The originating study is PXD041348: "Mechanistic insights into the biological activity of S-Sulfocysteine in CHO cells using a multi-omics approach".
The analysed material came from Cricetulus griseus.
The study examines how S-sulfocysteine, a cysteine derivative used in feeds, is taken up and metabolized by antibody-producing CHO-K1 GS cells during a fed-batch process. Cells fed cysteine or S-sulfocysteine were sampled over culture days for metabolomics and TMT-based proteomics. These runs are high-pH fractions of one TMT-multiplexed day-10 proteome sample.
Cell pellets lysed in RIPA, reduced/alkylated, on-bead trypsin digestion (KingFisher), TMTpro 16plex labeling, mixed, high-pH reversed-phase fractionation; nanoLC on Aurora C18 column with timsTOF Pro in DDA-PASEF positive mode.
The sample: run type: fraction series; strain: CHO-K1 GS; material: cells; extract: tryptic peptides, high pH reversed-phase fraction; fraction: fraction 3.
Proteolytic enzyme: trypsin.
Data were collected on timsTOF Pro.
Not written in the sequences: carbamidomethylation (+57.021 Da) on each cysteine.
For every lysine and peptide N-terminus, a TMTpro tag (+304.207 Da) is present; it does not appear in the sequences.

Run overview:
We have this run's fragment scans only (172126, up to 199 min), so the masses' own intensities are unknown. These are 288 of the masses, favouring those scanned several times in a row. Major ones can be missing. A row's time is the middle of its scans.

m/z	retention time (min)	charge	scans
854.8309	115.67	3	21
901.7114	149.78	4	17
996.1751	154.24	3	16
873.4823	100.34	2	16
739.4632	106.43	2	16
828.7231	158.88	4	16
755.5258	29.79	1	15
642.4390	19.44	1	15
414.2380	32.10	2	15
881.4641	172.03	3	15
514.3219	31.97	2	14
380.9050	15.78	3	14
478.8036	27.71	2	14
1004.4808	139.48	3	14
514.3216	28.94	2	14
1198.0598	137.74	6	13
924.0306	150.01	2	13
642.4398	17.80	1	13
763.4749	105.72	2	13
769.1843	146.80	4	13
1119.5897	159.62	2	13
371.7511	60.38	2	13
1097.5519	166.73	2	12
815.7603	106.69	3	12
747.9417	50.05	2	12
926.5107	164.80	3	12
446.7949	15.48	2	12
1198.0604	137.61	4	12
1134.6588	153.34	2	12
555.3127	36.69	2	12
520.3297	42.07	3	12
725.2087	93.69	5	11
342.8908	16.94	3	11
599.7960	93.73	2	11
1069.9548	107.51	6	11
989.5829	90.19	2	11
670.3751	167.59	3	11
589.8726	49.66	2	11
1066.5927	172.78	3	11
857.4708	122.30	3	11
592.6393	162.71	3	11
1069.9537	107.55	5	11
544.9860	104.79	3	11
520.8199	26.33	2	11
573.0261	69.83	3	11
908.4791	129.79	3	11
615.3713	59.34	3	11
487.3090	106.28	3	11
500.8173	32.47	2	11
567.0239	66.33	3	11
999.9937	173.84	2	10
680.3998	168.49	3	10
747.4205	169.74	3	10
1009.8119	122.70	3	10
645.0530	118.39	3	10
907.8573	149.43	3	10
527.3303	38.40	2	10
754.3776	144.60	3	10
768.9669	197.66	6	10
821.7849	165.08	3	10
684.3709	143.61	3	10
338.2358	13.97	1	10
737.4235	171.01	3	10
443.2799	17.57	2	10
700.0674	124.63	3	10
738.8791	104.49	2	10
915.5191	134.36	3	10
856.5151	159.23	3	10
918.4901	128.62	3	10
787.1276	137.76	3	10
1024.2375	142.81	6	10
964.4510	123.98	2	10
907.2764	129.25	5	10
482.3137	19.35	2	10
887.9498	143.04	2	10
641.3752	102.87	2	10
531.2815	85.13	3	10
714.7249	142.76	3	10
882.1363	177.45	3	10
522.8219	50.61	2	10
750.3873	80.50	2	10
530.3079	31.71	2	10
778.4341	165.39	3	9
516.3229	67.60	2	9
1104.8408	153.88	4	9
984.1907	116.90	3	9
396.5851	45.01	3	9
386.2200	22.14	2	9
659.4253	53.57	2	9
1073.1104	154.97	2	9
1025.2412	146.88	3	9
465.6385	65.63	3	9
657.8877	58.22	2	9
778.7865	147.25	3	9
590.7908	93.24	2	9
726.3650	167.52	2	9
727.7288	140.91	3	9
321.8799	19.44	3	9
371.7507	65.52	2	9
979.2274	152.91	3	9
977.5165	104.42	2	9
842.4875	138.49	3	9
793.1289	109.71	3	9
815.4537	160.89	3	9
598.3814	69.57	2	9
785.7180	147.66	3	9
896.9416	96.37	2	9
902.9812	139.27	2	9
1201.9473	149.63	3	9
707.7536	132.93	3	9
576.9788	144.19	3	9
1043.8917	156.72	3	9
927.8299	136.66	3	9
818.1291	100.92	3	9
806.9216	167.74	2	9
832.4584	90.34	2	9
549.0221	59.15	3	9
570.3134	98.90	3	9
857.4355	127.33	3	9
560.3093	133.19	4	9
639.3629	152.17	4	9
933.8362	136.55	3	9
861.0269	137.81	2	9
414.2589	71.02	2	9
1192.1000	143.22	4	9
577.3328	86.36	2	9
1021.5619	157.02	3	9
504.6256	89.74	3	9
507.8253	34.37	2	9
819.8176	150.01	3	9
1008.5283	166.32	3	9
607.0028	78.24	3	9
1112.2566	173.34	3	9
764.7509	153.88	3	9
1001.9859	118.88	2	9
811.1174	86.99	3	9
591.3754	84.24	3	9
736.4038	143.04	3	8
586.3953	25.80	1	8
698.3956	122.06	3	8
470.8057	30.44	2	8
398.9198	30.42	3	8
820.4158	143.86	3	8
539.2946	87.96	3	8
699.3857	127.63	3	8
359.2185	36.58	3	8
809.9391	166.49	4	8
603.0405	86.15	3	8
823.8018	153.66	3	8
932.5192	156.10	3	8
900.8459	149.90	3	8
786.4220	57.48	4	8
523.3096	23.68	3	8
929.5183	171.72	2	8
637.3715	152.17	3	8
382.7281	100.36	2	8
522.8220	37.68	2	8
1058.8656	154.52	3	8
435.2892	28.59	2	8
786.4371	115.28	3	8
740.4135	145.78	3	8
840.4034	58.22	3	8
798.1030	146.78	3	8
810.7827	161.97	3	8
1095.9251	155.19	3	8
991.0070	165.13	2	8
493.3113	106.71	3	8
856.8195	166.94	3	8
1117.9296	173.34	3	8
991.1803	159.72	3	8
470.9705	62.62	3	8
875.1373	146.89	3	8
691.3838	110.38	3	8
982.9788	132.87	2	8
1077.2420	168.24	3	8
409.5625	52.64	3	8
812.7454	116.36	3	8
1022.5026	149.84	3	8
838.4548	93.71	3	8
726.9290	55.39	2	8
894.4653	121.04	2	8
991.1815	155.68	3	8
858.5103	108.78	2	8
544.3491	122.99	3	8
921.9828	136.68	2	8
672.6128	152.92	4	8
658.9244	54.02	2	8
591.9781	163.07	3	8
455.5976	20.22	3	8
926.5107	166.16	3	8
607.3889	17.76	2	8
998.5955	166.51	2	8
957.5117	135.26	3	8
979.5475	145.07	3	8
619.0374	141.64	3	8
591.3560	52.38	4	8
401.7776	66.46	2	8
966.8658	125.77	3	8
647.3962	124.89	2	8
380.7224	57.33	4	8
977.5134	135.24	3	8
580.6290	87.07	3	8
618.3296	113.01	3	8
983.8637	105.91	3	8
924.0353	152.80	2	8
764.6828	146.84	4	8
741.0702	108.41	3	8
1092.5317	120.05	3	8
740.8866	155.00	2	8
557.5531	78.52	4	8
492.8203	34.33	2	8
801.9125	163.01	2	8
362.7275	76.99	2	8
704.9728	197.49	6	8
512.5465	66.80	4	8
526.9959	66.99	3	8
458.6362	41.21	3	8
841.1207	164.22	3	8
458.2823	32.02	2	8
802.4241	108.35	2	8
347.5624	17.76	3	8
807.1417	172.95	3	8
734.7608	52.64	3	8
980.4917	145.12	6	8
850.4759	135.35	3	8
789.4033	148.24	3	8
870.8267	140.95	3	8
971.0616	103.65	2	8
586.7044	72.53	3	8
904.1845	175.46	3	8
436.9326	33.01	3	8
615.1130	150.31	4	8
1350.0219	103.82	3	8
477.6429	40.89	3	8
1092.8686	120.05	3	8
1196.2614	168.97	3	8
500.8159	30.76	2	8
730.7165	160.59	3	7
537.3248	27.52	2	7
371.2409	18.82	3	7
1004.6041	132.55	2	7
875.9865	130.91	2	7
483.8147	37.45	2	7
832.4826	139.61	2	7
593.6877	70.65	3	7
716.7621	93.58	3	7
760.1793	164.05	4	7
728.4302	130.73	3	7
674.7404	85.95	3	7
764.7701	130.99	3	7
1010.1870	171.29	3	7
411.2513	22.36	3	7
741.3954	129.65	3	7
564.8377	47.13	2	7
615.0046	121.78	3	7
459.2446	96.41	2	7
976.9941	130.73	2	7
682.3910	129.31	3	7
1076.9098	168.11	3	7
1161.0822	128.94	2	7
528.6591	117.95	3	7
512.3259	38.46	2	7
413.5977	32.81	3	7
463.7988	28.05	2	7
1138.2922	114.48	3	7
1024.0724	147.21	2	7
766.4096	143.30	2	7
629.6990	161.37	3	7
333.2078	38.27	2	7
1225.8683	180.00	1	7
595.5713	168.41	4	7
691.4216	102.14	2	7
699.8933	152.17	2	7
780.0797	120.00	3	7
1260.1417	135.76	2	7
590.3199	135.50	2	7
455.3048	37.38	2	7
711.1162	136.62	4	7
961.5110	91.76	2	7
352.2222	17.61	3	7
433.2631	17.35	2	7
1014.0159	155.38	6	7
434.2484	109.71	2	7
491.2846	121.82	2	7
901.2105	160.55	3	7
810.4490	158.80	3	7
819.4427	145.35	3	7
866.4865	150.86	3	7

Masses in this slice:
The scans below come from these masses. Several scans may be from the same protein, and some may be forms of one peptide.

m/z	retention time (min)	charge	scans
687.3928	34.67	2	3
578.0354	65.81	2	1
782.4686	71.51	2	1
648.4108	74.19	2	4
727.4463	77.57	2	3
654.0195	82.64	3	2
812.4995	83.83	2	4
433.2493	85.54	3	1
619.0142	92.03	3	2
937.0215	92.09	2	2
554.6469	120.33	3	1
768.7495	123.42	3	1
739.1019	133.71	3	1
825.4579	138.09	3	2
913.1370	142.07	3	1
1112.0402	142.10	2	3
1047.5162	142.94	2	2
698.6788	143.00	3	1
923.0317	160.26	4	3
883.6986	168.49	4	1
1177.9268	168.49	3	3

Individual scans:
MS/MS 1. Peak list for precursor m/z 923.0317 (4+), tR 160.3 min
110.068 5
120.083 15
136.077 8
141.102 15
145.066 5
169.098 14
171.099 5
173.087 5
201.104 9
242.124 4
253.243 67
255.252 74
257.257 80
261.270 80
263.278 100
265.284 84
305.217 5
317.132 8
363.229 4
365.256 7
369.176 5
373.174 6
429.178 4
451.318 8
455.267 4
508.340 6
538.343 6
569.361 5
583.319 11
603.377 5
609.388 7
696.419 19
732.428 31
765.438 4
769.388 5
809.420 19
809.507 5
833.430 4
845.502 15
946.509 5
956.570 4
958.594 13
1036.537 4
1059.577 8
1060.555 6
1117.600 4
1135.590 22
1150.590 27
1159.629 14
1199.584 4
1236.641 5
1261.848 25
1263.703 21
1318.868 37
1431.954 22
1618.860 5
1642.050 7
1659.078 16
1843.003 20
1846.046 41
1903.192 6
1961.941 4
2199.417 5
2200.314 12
Match: AQVEIITDGEEPAEMIQVLGPKPALK
Confidence: 90%
Other possibilities: none close
Source protein: Macrophage-capping protein (Capg, A0A8C2LBR7)
Peak identities: y1 = 451.318, b3 = 603.377, b4 = 732.428, b5 = 845.502, b6 = 958.594, y6 = 1261.848, y7 = 1318.868, y8 = 1431.954, y10-17 = 1642.050, y10 = 1659.078, y12 = 1903.192, y15 = 2200.314

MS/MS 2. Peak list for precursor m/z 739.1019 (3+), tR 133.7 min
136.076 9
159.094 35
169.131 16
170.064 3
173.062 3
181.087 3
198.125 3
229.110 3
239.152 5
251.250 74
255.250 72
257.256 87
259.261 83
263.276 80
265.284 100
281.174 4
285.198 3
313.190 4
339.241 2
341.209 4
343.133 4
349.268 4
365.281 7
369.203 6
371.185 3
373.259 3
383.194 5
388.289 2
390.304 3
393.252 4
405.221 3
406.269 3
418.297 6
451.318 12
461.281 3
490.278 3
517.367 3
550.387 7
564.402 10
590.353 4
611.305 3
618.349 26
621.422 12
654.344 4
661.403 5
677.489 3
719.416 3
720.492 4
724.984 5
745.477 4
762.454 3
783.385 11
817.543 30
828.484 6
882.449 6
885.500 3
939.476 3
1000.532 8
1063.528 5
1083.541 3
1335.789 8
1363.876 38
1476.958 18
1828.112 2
Match: QGQPLGDLDGIPVAVK
Confidence: 90%
Other possibilities: none close
Source protein: Glutamyl-tRNA(Gln) amidotransferase subunit A, mitochondrial (Qrsl1, G3GXJ1)
Peak identities: y1 = 451.318, y2 = 550.387, a3 = 590.353, b3 = 618.349, y3 = 621.422, y4 = 720.492, y5 = 817.543, b5 = 828.484, b6 = 885.500, b7 = 1000.532
Another precursor seems to contribute: TM(ox)TEVGGSVEDLILK (3+), giving y2 = 564.402, b3 = 654.344, y3 = 677.489, b4 = 783.385, b5 = 882.449, b6 = 939.476

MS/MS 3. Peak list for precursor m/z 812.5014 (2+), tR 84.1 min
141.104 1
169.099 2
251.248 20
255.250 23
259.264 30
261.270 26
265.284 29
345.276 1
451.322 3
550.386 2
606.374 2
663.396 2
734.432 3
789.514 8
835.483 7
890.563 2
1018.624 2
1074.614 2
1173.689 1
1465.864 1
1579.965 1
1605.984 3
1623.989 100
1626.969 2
Match: TSLGATPAAVK
Confidence: 90%
Other possibilities: none close
Source protein: Macrophage-capping protein (Capg, A0A8C2LBR7)
Peak identities: y1 = 451.322, y2 = 550.386, b3 = 606.374, b4 = 663.396, b5 = 734.432, y5 = 789.514, b6 = 835.483, y6 = 890.563, y8 = 1018.624, b9 = 1074.614, b10 = 1173.689, precursor = 1623.989

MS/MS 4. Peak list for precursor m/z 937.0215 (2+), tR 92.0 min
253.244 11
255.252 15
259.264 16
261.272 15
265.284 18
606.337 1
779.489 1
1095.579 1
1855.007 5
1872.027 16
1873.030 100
Match: VSDATGQMNLTK
Confidence: 60%
Other possibilities: none close
Source protein: Macrophage-capping protein (Capg, A0A8C2LBR7), if the peptide is right
Peak identities: b3 = 606.337, y4 = 779.489, precursor = 1873.030

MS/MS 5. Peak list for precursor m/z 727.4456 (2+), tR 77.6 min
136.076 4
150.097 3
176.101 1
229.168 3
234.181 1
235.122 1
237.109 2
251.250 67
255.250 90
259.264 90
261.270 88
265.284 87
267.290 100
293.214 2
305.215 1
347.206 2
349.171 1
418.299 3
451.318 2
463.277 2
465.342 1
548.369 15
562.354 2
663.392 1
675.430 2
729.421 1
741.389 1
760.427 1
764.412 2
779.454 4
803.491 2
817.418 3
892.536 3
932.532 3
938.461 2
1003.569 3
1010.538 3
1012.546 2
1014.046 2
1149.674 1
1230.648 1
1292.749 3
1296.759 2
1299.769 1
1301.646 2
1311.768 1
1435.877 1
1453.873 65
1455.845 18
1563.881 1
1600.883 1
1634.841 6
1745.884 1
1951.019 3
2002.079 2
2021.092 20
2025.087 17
Match: GTVLQEAK
Confidence: 90%
Other possibilities: none close
Source protein: Scavenger receptor class B member 1 (SCARB1, Q60417)
Peak identities: intact tag = 305.215, y1 = 451.318, b2 = 463.277, b3 = 562.354, b4 = 675.430, y4 = 779.454, b5 = 803.491, y5 = 892.536, b6 = 932.532, b7 = 1003.569, precursor = 1453.873

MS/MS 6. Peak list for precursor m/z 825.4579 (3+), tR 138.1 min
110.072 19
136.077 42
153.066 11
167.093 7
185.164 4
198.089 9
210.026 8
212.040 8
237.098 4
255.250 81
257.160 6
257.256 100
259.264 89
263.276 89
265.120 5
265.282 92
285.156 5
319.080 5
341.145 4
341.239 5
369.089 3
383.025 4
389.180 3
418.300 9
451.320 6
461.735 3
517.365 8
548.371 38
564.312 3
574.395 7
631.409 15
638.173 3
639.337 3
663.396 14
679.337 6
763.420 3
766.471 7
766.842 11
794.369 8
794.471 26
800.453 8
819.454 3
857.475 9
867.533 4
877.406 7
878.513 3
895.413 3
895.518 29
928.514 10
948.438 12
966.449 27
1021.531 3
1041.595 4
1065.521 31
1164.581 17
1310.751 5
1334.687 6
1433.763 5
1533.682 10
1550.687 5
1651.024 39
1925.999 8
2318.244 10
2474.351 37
Match: CVDDTAVVLGVLAGHDPK
Confidence: 99%
Other possibilities: none close
Source protein: Glutamyl-tRNA(Gln) amidotransferase subunit A, mitochondrial (Qrsl1, G3GXJ1)
Peak identities: imm(H) = 110.072, y1 = 451.320, y2 = 548.371, b2 = 564.312, y3 = 663.396, b3 = 679.337, b4 = 794.369, y4 = 800.453, precursor-18^3+ = 819.454, y5 = 857.475, b5-18 = 877.406, b5 = 895.413, y6 = 928.514, b6-18 = 948.438, b6 = 966.449, y7 = 1041.595, b7 = 1065.521, b8 = 1164.581, y10 = 1310.751, b10 = 1334.687, b11 = 1433.763, precursor = 2474.351

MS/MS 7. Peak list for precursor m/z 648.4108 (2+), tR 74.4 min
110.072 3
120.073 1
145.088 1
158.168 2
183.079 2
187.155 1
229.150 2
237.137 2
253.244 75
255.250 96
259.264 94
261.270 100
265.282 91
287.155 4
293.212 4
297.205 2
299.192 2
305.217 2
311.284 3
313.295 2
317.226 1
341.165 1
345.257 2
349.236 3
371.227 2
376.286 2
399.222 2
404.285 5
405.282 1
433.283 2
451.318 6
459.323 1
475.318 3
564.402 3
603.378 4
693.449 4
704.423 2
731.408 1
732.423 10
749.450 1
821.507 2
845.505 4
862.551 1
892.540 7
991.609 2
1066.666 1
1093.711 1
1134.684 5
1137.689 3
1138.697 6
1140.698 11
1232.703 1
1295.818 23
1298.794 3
Match: VAAGELK
Confidence: 90%
Other possibilities: none close
Source protein: Histone deacetylase 5 (HDAC5, Q80ZH1)
Peak identities: intact tag = 305.217, a1 = 376.286, b1 = 404.285, y1 = 451.318, b2 = 475.318, y2 = 564.402, b4 = 603.378, y3 = 693.449, a5 = 704.423, b5 = 732.423, y5 = 821.507, b6 = 845.505, y6 = 892.540, precursor = 1295.818

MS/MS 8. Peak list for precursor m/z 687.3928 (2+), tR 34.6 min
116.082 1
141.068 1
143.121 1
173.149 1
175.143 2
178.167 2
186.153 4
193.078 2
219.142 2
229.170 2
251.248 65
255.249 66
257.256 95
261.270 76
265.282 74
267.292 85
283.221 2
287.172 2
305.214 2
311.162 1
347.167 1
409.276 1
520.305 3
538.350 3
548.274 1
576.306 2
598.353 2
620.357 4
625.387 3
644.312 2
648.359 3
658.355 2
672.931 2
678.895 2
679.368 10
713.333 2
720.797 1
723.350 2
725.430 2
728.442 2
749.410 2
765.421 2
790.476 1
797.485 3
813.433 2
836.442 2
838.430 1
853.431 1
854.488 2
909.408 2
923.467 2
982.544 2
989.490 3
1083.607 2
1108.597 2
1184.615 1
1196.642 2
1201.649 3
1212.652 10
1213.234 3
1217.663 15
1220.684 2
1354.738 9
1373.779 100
Match: SQGATSSK
Confidence: 75%
Other possibilities: NTQTSSK 15%
The fragments do not clearly separate these candidates.
Source protein: HECT-type E3 ubiquitin transferase (Herc1, A0A9J7FU62), if the peptide is right
Peak identities (first sequence): intact tag = 305.214, b2 = 520.305, y2 = 538.350, y3 = 625.387, b4 = 648.359, b5 = 749.410, b6 = 836.442, y6 = 854.488, b7 = 923.467, y7 = 982.544, precursor = 1373.779

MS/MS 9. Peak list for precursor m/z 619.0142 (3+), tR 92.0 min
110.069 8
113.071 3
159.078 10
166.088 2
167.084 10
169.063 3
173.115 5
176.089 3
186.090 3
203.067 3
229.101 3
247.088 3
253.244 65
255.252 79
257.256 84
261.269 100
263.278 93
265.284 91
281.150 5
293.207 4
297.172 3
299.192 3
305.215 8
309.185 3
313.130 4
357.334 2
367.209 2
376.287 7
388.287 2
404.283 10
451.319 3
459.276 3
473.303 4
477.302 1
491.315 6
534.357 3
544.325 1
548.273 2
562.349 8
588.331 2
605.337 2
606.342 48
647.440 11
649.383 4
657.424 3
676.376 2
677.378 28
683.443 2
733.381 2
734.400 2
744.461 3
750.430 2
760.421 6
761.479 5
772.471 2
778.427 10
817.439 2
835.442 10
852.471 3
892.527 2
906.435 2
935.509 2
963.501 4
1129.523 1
Match: VSDATGQMNLT(-h2o)K
Confidence: 85%
Other possibilities: none close
Source protein: Macrophage-capping protein (Capg, A0A8C2LBR7)
Peak identities: intact tag = 305.215, a1 = 376.287, b1 = 404.283, y1 = 451.319, b2-18 = 473.303, b2 = 491.315, y2 = 534.357, b3-18 = 588.331, b3 = 606.342, y3 = 647.440, a4 = 649.383, b4 = 677.378, y4-17 = 744.461, a5 = 750.430, b5-18 = 760.421, y4 = 761.479, b5 = 778.427, b6-18 = 817.439, b6 = 835.442, y5 = 892.527, a7 = 935.509, b7 = 963.501

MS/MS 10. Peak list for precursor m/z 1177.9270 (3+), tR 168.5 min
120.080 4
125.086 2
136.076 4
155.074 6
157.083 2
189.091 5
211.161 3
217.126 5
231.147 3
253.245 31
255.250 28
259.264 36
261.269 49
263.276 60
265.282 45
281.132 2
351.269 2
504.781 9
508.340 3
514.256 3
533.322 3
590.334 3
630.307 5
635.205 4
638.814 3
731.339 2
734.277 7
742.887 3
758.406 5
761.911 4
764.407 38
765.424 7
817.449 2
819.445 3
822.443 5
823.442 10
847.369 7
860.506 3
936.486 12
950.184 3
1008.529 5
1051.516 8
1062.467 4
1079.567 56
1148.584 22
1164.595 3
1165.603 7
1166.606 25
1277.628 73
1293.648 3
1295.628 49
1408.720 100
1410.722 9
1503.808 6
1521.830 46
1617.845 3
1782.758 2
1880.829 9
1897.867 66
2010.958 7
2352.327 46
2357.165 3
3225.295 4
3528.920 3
Match: VADSSPFASELLIPDDCFVLDNGPCGK
Confidence: 99%
Other possibilities: none close
Source protein: Macrophage-capping protein (Capg, A0A8C2LBR7)
Peak identities: imm(F) = 120.080, y2 = 508.340, int. PDDCFV = 734.277, b5 = 764.407, y4 = 765.424, y5 = 822.443, y6 = 936.486, b7 = 1008.529, y7 = 1051.516, b8 = 1079.567, b9-18 = 1148.584, y8 = 1164.595, b9 = 1166.606, b10-18 = 1277.628, b10 = 1295.628, b11 = 1408.720, y10 = 1410.722, b12-18 = 1503.808, y14-17 = 1880.829, y14 = 1897.867, y15 = 2010.958

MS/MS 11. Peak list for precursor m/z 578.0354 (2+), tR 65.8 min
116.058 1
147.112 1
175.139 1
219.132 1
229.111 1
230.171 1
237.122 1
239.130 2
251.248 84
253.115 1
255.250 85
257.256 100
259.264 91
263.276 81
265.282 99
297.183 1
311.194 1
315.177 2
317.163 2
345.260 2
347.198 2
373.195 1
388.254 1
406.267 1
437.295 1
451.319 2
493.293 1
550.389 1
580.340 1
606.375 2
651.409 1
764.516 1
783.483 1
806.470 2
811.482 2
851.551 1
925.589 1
Match: no peptide assigned

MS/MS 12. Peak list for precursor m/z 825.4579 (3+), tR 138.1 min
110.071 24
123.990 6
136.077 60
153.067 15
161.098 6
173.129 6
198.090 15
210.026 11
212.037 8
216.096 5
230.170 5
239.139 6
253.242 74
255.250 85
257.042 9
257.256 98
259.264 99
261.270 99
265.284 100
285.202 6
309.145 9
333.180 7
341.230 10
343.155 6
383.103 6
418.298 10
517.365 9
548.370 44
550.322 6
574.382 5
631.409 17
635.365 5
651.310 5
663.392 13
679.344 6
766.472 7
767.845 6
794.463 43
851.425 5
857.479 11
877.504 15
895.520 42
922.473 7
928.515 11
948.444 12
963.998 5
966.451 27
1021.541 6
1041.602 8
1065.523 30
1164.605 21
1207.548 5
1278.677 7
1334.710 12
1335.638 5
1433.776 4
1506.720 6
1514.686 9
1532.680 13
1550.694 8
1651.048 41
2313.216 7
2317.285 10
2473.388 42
Same precursor as scan 6 and at about the same time. The peaks in common include that scan's b8, b10, b11, y2, y3, y5, y6 and y7.
Match: CVDDTAVVLGVLAGHDPK
Confidence: 99%
Other possibilities: none close
Source protein: Glutamyl-tRNA(Gln) amidotransferase subunit A, mitochondrial (Qrsl1, G3GXJ1)
Peak identities: imm(H) = 110.071, y2 = 548.370, y3 = 663.392, b3 = 679.344, y5 = 857.479, y6 = 928.515, b6-18 = 948.444, b16^2+ = 963.998, b6 = 966.451, y7 = 1041.602, b7 = 1065.523, b8 = 1164.605, b10 = 1334.710, b11 = 1433.776

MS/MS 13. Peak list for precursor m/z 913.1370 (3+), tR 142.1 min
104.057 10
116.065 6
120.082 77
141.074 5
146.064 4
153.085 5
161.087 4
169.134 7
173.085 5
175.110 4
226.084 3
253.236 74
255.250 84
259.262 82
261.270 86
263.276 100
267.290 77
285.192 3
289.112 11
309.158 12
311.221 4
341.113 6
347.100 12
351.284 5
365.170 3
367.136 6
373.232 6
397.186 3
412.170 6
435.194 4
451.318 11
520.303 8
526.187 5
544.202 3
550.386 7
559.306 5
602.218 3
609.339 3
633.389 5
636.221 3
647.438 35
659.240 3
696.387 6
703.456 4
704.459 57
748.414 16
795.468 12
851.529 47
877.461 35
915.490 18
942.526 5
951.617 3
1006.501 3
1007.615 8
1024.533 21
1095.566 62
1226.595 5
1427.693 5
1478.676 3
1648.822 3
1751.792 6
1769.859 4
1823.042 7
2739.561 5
Match: TNLDEFAMGSGSTDGVFGPVK
Confidence: 99%
Other possibilities: none close
Source protein: Glutamyl-tRNA(Gln) amidotransferase subunit A, mitochondrial (Qrsl1, G3GXJ1)
Peak identities: imm(F) = 120.082, int. GSGS = 289.112, y1 = 451.318, b2 = 520.303, y2 = 550.386, b3 = 633.389, y3 = 647.438, y4 = 704.459, b4 = 748.414, y5 = 851.529, b5 = 877.461, b6-18 = 1006.501, y7 = 1007.615, b6 = 1024.533, b7 = 1095.566, b8 = 1226.595, b11 = 1427.693

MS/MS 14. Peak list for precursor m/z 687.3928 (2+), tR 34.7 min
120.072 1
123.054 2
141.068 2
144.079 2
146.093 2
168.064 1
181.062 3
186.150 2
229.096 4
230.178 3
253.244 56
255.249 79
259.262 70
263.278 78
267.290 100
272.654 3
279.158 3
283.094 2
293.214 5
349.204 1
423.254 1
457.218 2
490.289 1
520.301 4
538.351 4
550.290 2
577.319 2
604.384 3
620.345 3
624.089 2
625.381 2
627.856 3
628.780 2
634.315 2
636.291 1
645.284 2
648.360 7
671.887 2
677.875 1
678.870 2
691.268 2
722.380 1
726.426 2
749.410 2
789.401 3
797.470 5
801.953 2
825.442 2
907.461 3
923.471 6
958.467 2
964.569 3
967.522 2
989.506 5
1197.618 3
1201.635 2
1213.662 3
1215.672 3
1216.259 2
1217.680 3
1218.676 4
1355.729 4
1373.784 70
Match: SQGATSSK
Confidence: 90%
Other possibilities: none close
Source protein: HECT-type E3 ubiquitin transferase (Herc1, A0A9J7FU62)
Peak identities: b2 = 520.301, y2 = 538.351, b3 = 577.319, y3 = 625.381, b4 = 648.360, y4 = 726.426, b5 = 749.410, y5 = 797.470, b7 = 923.471, precursor = 1373.784

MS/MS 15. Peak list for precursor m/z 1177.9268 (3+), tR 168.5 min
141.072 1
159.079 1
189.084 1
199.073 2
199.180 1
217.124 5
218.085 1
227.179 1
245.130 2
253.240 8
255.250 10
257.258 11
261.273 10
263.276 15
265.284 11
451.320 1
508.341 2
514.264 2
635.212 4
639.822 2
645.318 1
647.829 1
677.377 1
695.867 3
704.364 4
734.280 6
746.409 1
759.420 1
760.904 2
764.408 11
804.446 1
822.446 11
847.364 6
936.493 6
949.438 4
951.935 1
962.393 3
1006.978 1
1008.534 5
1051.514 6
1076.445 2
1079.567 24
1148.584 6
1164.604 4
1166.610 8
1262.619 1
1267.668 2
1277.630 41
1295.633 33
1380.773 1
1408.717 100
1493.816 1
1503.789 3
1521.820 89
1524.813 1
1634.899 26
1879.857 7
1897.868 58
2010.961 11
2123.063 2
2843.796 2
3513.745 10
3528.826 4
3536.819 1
Same precursor as scan 10 and at about the same time. Recurring here: scan 10's b11, y2, y5, y6, y7, y8, y14 and y15.
Match: VADSSPFASELLIPDDCFVLDNGPCGK
Confidence: 99%
Other possibilities: none close
Source protein: Macrophage-capping protein (Capg, A0A8C2LBR7)
Peak identities: int. PF = 245.130, y1 = 451.320, y2 = 508.341, int. PDDCF = 635.212, b4 = 677.377, int. PDDCFV = 734.280, b5-18 = 746.409, b5 = 764.408, y5 = 822.446, y6 = 936.493, y14^2+ = 949.438, b7 = 1008.534, y7 = 1051.514, b8 = 1079.567, b9-18 = 1148.584, y8 = 1164.604, b9 = 1166.610, y20^2+ = 1262.619, b10-18 = 1277.630, b10 = 1295.633, b11 = 1408.717, a12 = 1493.816, b12-18 = 1503.789, b12 = 1521.820, b13 = 1634.899, y14-18 = 1879.857, y14 = 1897.868, y15 = 2010.961

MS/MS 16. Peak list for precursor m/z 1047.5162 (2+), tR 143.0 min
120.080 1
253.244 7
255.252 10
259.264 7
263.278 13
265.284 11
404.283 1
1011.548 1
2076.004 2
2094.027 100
Match: VQGNESDLFMSYFPR
Confidence: 60%
Other possibilities: none close
Source protein: Macrophage-capping protein (Capg, A0A8C2LBR7), if the peptide is right
Peak identities: imm(F) = 120.080, b1 = 404.283, precursor = 2094.027

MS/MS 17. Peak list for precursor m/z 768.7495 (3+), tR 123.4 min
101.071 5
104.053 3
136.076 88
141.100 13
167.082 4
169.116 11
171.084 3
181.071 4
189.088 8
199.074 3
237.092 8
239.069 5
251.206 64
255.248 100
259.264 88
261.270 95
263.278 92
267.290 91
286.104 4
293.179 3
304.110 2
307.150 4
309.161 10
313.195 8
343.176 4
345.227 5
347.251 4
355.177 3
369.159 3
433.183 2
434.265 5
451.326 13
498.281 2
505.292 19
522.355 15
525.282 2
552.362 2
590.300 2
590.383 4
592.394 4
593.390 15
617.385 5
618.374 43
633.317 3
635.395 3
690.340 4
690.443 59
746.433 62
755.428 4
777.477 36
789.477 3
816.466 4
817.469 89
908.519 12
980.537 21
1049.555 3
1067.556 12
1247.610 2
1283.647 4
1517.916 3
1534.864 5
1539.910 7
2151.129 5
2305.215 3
Match: EAIQAYSESLMSPAAK
Confidence: 99%
Other possibilities: none close
Source protein: Scavenger receptor class B member 1 (SCARB1, Q60417)
Peak identities: imm(Q) = 101.071, imm(M) = 104.053, imm(Y) = 136.076, int. SES-18 = 286.104, int. SES = 304.110, y1 = 451.326, b2 = 505.292, y2 = 522.355, a3 = 590.383, y3 = 593.390, b3 = 618.374, y4 = 690.443, b4 = 746.433, y5 = 777.477, a5 = 789.477, b5 = 817.469, y6 = 908.519, b6 = 980.537, b7-18 = 1049.555, b7 = 1067.556, b9 = 1283.647

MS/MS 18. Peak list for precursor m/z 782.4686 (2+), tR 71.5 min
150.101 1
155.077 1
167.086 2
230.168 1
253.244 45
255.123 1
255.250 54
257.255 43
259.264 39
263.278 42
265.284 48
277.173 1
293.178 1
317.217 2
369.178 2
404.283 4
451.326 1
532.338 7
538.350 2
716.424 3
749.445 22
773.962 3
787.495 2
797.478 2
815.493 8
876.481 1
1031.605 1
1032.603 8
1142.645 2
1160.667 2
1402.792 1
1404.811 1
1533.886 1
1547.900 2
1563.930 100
Match: VQPSVPNSK
Confidence: 90%
Other possibilities: none close
Source protein: Clathrin interactor 1 isoform X4 (Clint1, A0A9J7JW55)
Peak identities: b1 = 404.283, y1 = 451.326, b2 = 532.338, y2 = 538.350, b4 = 716.424, y4 = 749.445, precursor-17^2+ = 773.962, a5 = 787.495, b5-18 = 797.478, b5 = 815.493, y7 = 1032.603, y8-18 = 1142.645, y8 = 1160.667, precursor = 1563.930

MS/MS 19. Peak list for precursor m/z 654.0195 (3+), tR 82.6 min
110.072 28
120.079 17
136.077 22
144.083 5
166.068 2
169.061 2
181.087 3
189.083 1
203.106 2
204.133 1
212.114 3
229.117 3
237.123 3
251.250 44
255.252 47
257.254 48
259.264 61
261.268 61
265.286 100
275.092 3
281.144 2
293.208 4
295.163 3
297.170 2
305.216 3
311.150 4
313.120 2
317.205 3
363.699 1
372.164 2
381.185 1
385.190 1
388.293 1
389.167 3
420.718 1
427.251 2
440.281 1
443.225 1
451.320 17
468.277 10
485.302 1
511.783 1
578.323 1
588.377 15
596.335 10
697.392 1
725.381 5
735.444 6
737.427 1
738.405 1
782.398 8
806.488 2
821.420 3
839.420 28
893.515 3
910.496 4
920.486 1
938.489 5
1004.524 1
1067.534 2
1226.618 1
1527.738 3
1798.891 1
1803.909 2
Match: YQEGGVESAFHK
Confidence: 99%
Other possibilities: none close
Source protein: Macrophage-capping protein (Capg, A0A8C2LBR7)
Peak identities: imm(H) = 110.072, imm(F) = 120.079, imm(Y) = 136.077, intact tag = 305.216, a1 = 440.281, y1 = 451.320, b1 = 468.277, y6^2+ = 511.783, b2-18 = 578.323, y2 = 588.377, b2 = 596.335, b3 = 725.381, y3 = 735.444, b4 = 782.398, y4 = 806.488, b5 = 839.420, y5 = 893.515, a6 = 910.496, b6-18 = 920.486, b6 = 938.489, b7 = 1067.534

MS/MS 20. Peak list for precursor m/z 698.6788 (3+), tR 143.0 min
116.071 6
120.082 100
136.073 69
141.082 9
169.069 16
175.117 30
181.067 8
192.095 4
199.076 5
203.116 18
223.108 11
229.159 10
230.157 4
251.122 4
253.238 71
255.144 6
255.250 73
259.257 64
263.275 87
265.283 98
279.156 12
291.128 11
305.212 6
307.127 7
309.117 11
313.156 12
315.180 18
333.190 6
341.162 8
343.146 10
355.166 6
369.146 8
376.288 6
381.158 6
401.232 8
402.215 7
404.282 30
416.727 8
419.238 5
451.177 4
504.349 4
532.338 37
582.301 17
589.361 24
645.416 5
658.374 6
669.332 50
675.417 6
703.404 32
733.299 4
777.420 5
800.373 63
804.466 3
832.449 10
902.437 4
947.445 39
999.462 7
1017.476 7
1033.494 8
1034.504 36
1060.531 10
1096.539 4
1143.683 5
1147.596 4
Match: VQGNESDLFMSYFPR
Confidence: 99%
Other possibilities: none close
Source protein: Macrophage-capping protein (Capg, A0A8C2LBR7)
Peak identities: imm(F) = 120.082, imm(Y) = 136.073, y1 = 175.117, y2-17 = 255.144, intact tag = 305.212, a1 = 376.288, y3-17 = 402.215, b1 = 404.282, y3 = 419.238, a2 = 504.349, b2 = 532.338, y4 = 582.301, b3 = 589.361, y5 = 669.332, b4 = 703.404, y6 = 800.373, b5 = 832.449, y7 = 947.445, b7-17 = 1017.476, b7 = 1034.504, y8 = 1060.531, b8 = 1147.596

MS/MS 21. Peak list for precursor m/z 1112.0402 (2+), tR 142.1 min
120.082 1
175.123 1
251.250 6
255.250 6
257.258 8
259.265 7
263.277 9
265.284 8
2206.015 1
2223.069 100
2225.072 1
Match: EVQGNESDLFMSYFPR
Confidence: 60%
Other possibilities: none close
Source protein: Macrophage-capping protein (Capg, A0A8C2LBR7), if the peptide is right
Peak identities: imm(F) = 120.082, precursor = 2223.069

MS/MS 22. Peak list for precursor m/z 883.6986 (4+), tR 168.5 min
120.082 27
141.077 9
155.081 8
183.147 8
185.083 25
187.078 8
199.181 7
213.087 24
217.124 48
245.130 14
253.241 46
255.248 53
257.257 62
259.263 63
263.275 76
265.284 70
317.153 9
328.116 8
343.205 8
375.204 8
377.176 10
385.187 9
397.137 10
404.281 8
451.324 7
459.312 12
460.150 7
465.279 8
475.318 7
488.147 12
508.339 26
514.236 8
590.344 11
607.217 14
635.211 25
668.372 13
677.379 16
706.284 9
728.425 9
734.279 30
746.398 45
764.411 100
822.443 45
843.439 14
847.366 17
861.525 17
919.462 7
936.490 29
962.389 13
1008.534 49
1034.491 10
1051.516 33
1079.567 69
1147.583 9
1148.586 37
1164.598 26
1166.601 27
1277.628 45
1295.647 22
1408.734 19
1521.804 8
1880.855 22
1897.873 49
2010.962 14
The same neutral mass as scan 10, in a different charge state and at about the same time. Recurring here: that scan's b11, y2, y5, y6, y7, y8, y14 and y15.
Match: VADSSPFASELLIPDDCFVLDNGPCGK
Confidence: 99%
Other possibilities: none close
Source protein: Macrophage-capping protein (Capg, A0A8C2LBR7)
Peak identities: imm(F) = 120.082, int. GP = 155.081, int. PD = 213.087, int. PF = 245.130, int. PDD = 328.116, b1 = 404.281, y1 = 451.324, b2 = 475.318, int. PDDC = 488.147, y2 = 508.339, b3 = 590.344, int. PDDCF = 635.211, y3 = 668.372, b4 = 677.379, int. PDDCFV = 734.279, b5-18 = 746.398, b5 = 764.411, y5 = 822.443, y6-17 = 919.462, y6 = 936.490, b7 = 1008.534, y7-17 = 1034.491, y7 = 1051.516, b8 = 1079.567, y8-17 = 1147.583, b9-18 = 1148.586, y8 = 1164.598, b9 = 1166.601, b10-18 = 1277.628, b10 = 1295.647, b11 = 1408.734, b12 = 1521.804, y14-17 = 1880.855, y14 = 1897.873, y15 = 2010.962

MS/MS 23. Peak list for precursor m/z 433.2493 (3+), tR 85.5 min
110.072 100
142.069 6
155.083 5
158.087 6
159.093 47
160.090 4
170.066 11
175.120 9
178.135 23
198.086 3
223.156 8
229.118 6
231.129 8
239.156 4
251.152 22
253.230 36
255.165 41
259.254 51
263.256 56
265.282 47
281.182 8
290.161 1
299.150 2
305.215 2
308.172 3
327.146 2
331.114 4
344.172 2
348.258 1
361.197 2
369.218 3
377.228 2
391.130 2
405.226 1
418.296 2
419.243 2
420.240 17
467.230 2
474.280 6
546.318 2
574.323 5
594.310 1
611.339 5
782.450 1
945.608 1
Match: DPGLHIWR
Confidence: 90%
Other possibilities: none close
Source protein: Macrophage-capping protein (Capg, A0A8C2LBR7)
Peak identities: imm(H) = 110.072, imm(W) = 159.093, y1 = 175.120, intact tag = 305.215, int. GLH = 308.172, y2-17 = 344.172, y2 = 361.197, int. PGLH = 405.226, b1 = 420.240, y3 = 474.280, a3 = 546.318, y4-17 = 594.310, y4 = 611.339

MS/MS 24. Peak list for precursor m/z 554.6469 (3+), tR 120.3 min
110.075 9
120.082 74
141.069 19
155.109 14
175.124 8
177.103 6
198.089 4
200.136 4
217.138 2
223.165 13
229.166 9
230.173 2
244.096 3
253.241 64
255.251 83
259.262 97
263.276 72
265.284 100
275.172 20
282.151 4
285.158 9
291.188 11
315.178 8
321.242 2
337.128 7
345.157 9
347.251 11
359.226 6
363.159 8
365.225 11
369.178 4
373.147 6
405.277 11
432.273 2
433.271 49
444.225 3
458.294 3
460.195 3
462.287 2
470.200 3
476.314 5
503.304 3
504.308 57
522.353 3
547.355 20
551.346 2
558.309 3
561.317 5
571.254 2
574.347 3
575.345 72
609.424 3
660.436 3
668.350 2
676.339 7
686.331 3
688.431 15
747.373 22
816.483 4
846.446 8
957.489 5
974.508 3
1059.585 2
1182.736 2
Match: QAALQVADGFIS(-h2o)R
Confidence: 70%
Other possibilities: QAALQVAD(-h2o)GFISR 15%
Positional isomers that this scan does not fully resolve.
Source protein: Macrophage-capping protein (Capg, A0A8C2LBR7)
Peak identities (first sequence): imm(F) = 120.082, a1 = 405.277, b1 = 433.271, a2 = 476.314, b2 = 504.308, a3 = 547.355, y5 = 561.317, b3 = 575.345, a4 = 660.436, y6 = 676.339, b4 = 688.431, y7 = 747.373, b5 = 816.483, y8 = 846.446, y9-17 = 957.489, y9 = 974.508

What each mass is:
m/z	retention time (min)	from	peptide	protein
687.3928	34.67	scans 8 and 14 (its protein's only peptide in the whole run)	SQGATSSK	Herc1 (rests on one peptide)
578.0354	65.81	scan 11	unassigned	-
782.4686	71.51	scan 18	VQPSVPNSK	Clint1
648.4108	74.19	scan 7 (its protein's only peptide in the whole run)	VAAGELK	HDAC5 (rests on one peptide)
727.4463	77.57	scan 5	GTVLQEAK	SCARB1
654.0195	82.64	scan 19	YQEGGVESAFHK	Capg
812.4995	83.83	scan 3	TSLGATPAAVK	Capg
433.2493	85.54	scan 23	DPGLHIWR	Capg
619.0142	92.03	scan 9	VSDATGQMNLT(-h2o)K	Capg
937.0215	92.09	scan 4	VSDATGQMNLTK (uncertain)	Capg, if the peptide is right
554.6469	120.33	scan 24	QAALQVADGFIS(-h2o)R (site uncertain)	Capg
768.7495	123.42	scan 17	EAIQAYSESLMSPAAK	SCARB1
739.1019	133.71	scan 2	QGQPLGDLDGIPVAVK	Qrsl1
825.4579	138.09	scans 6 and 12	CVDDTAVVLGVLAGHDPK	Qrsl1
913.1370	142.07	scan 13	TNLDEFAMGSGSTDGVFGPVK	Qrsl1
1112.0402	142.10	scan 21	EVQGNESDLFMSYFPR (uncertain)	Capg, if the peptide is right
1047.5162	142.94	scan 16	VQGNESDLFMSYFPR (uncertain)	Capg, if the peptide is right
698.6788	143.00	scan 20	VQGNESDLFMSYFPR	Capg
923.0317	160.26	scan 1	AQVEIITDGEEPAEMIQVLGPKPALK	Capg
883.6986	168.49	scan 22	VADSSPFASELLIPDDCFVLDNGPCGK	Capg
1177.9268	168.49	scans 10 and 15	VADSSPFASELLIPDDCFVLDNGPCGK	Capg

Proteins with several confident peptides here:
- Scans 1, 3, 9, 10, 15, 19, 20, 22, 23 and 24: 8 peptides of Macrophage-capping protein (Capg, A0A8C2LBR7). These scans cover residues 18-25, 98-112, 116-138, 207-232, 255-293 and 308-320 of its 349 residues. Scans 4, 16 and 21 may belong here too.
- Scans 2, 6, 12 and 13: 3 peptides of Glutamyl-tRNA(Gln) amidotransferase subunit A, mitochondrial (Qrsl1, G3GXJ1). These scans cover residues 61-76, 119-139 and 233-250 of its 523 residues.
- Scans 5 and 17: 2 peptides of Scavenger receptor class B member 1 (SCARB1, Q60417). These scans cover residues 485-508 of its 509 residues.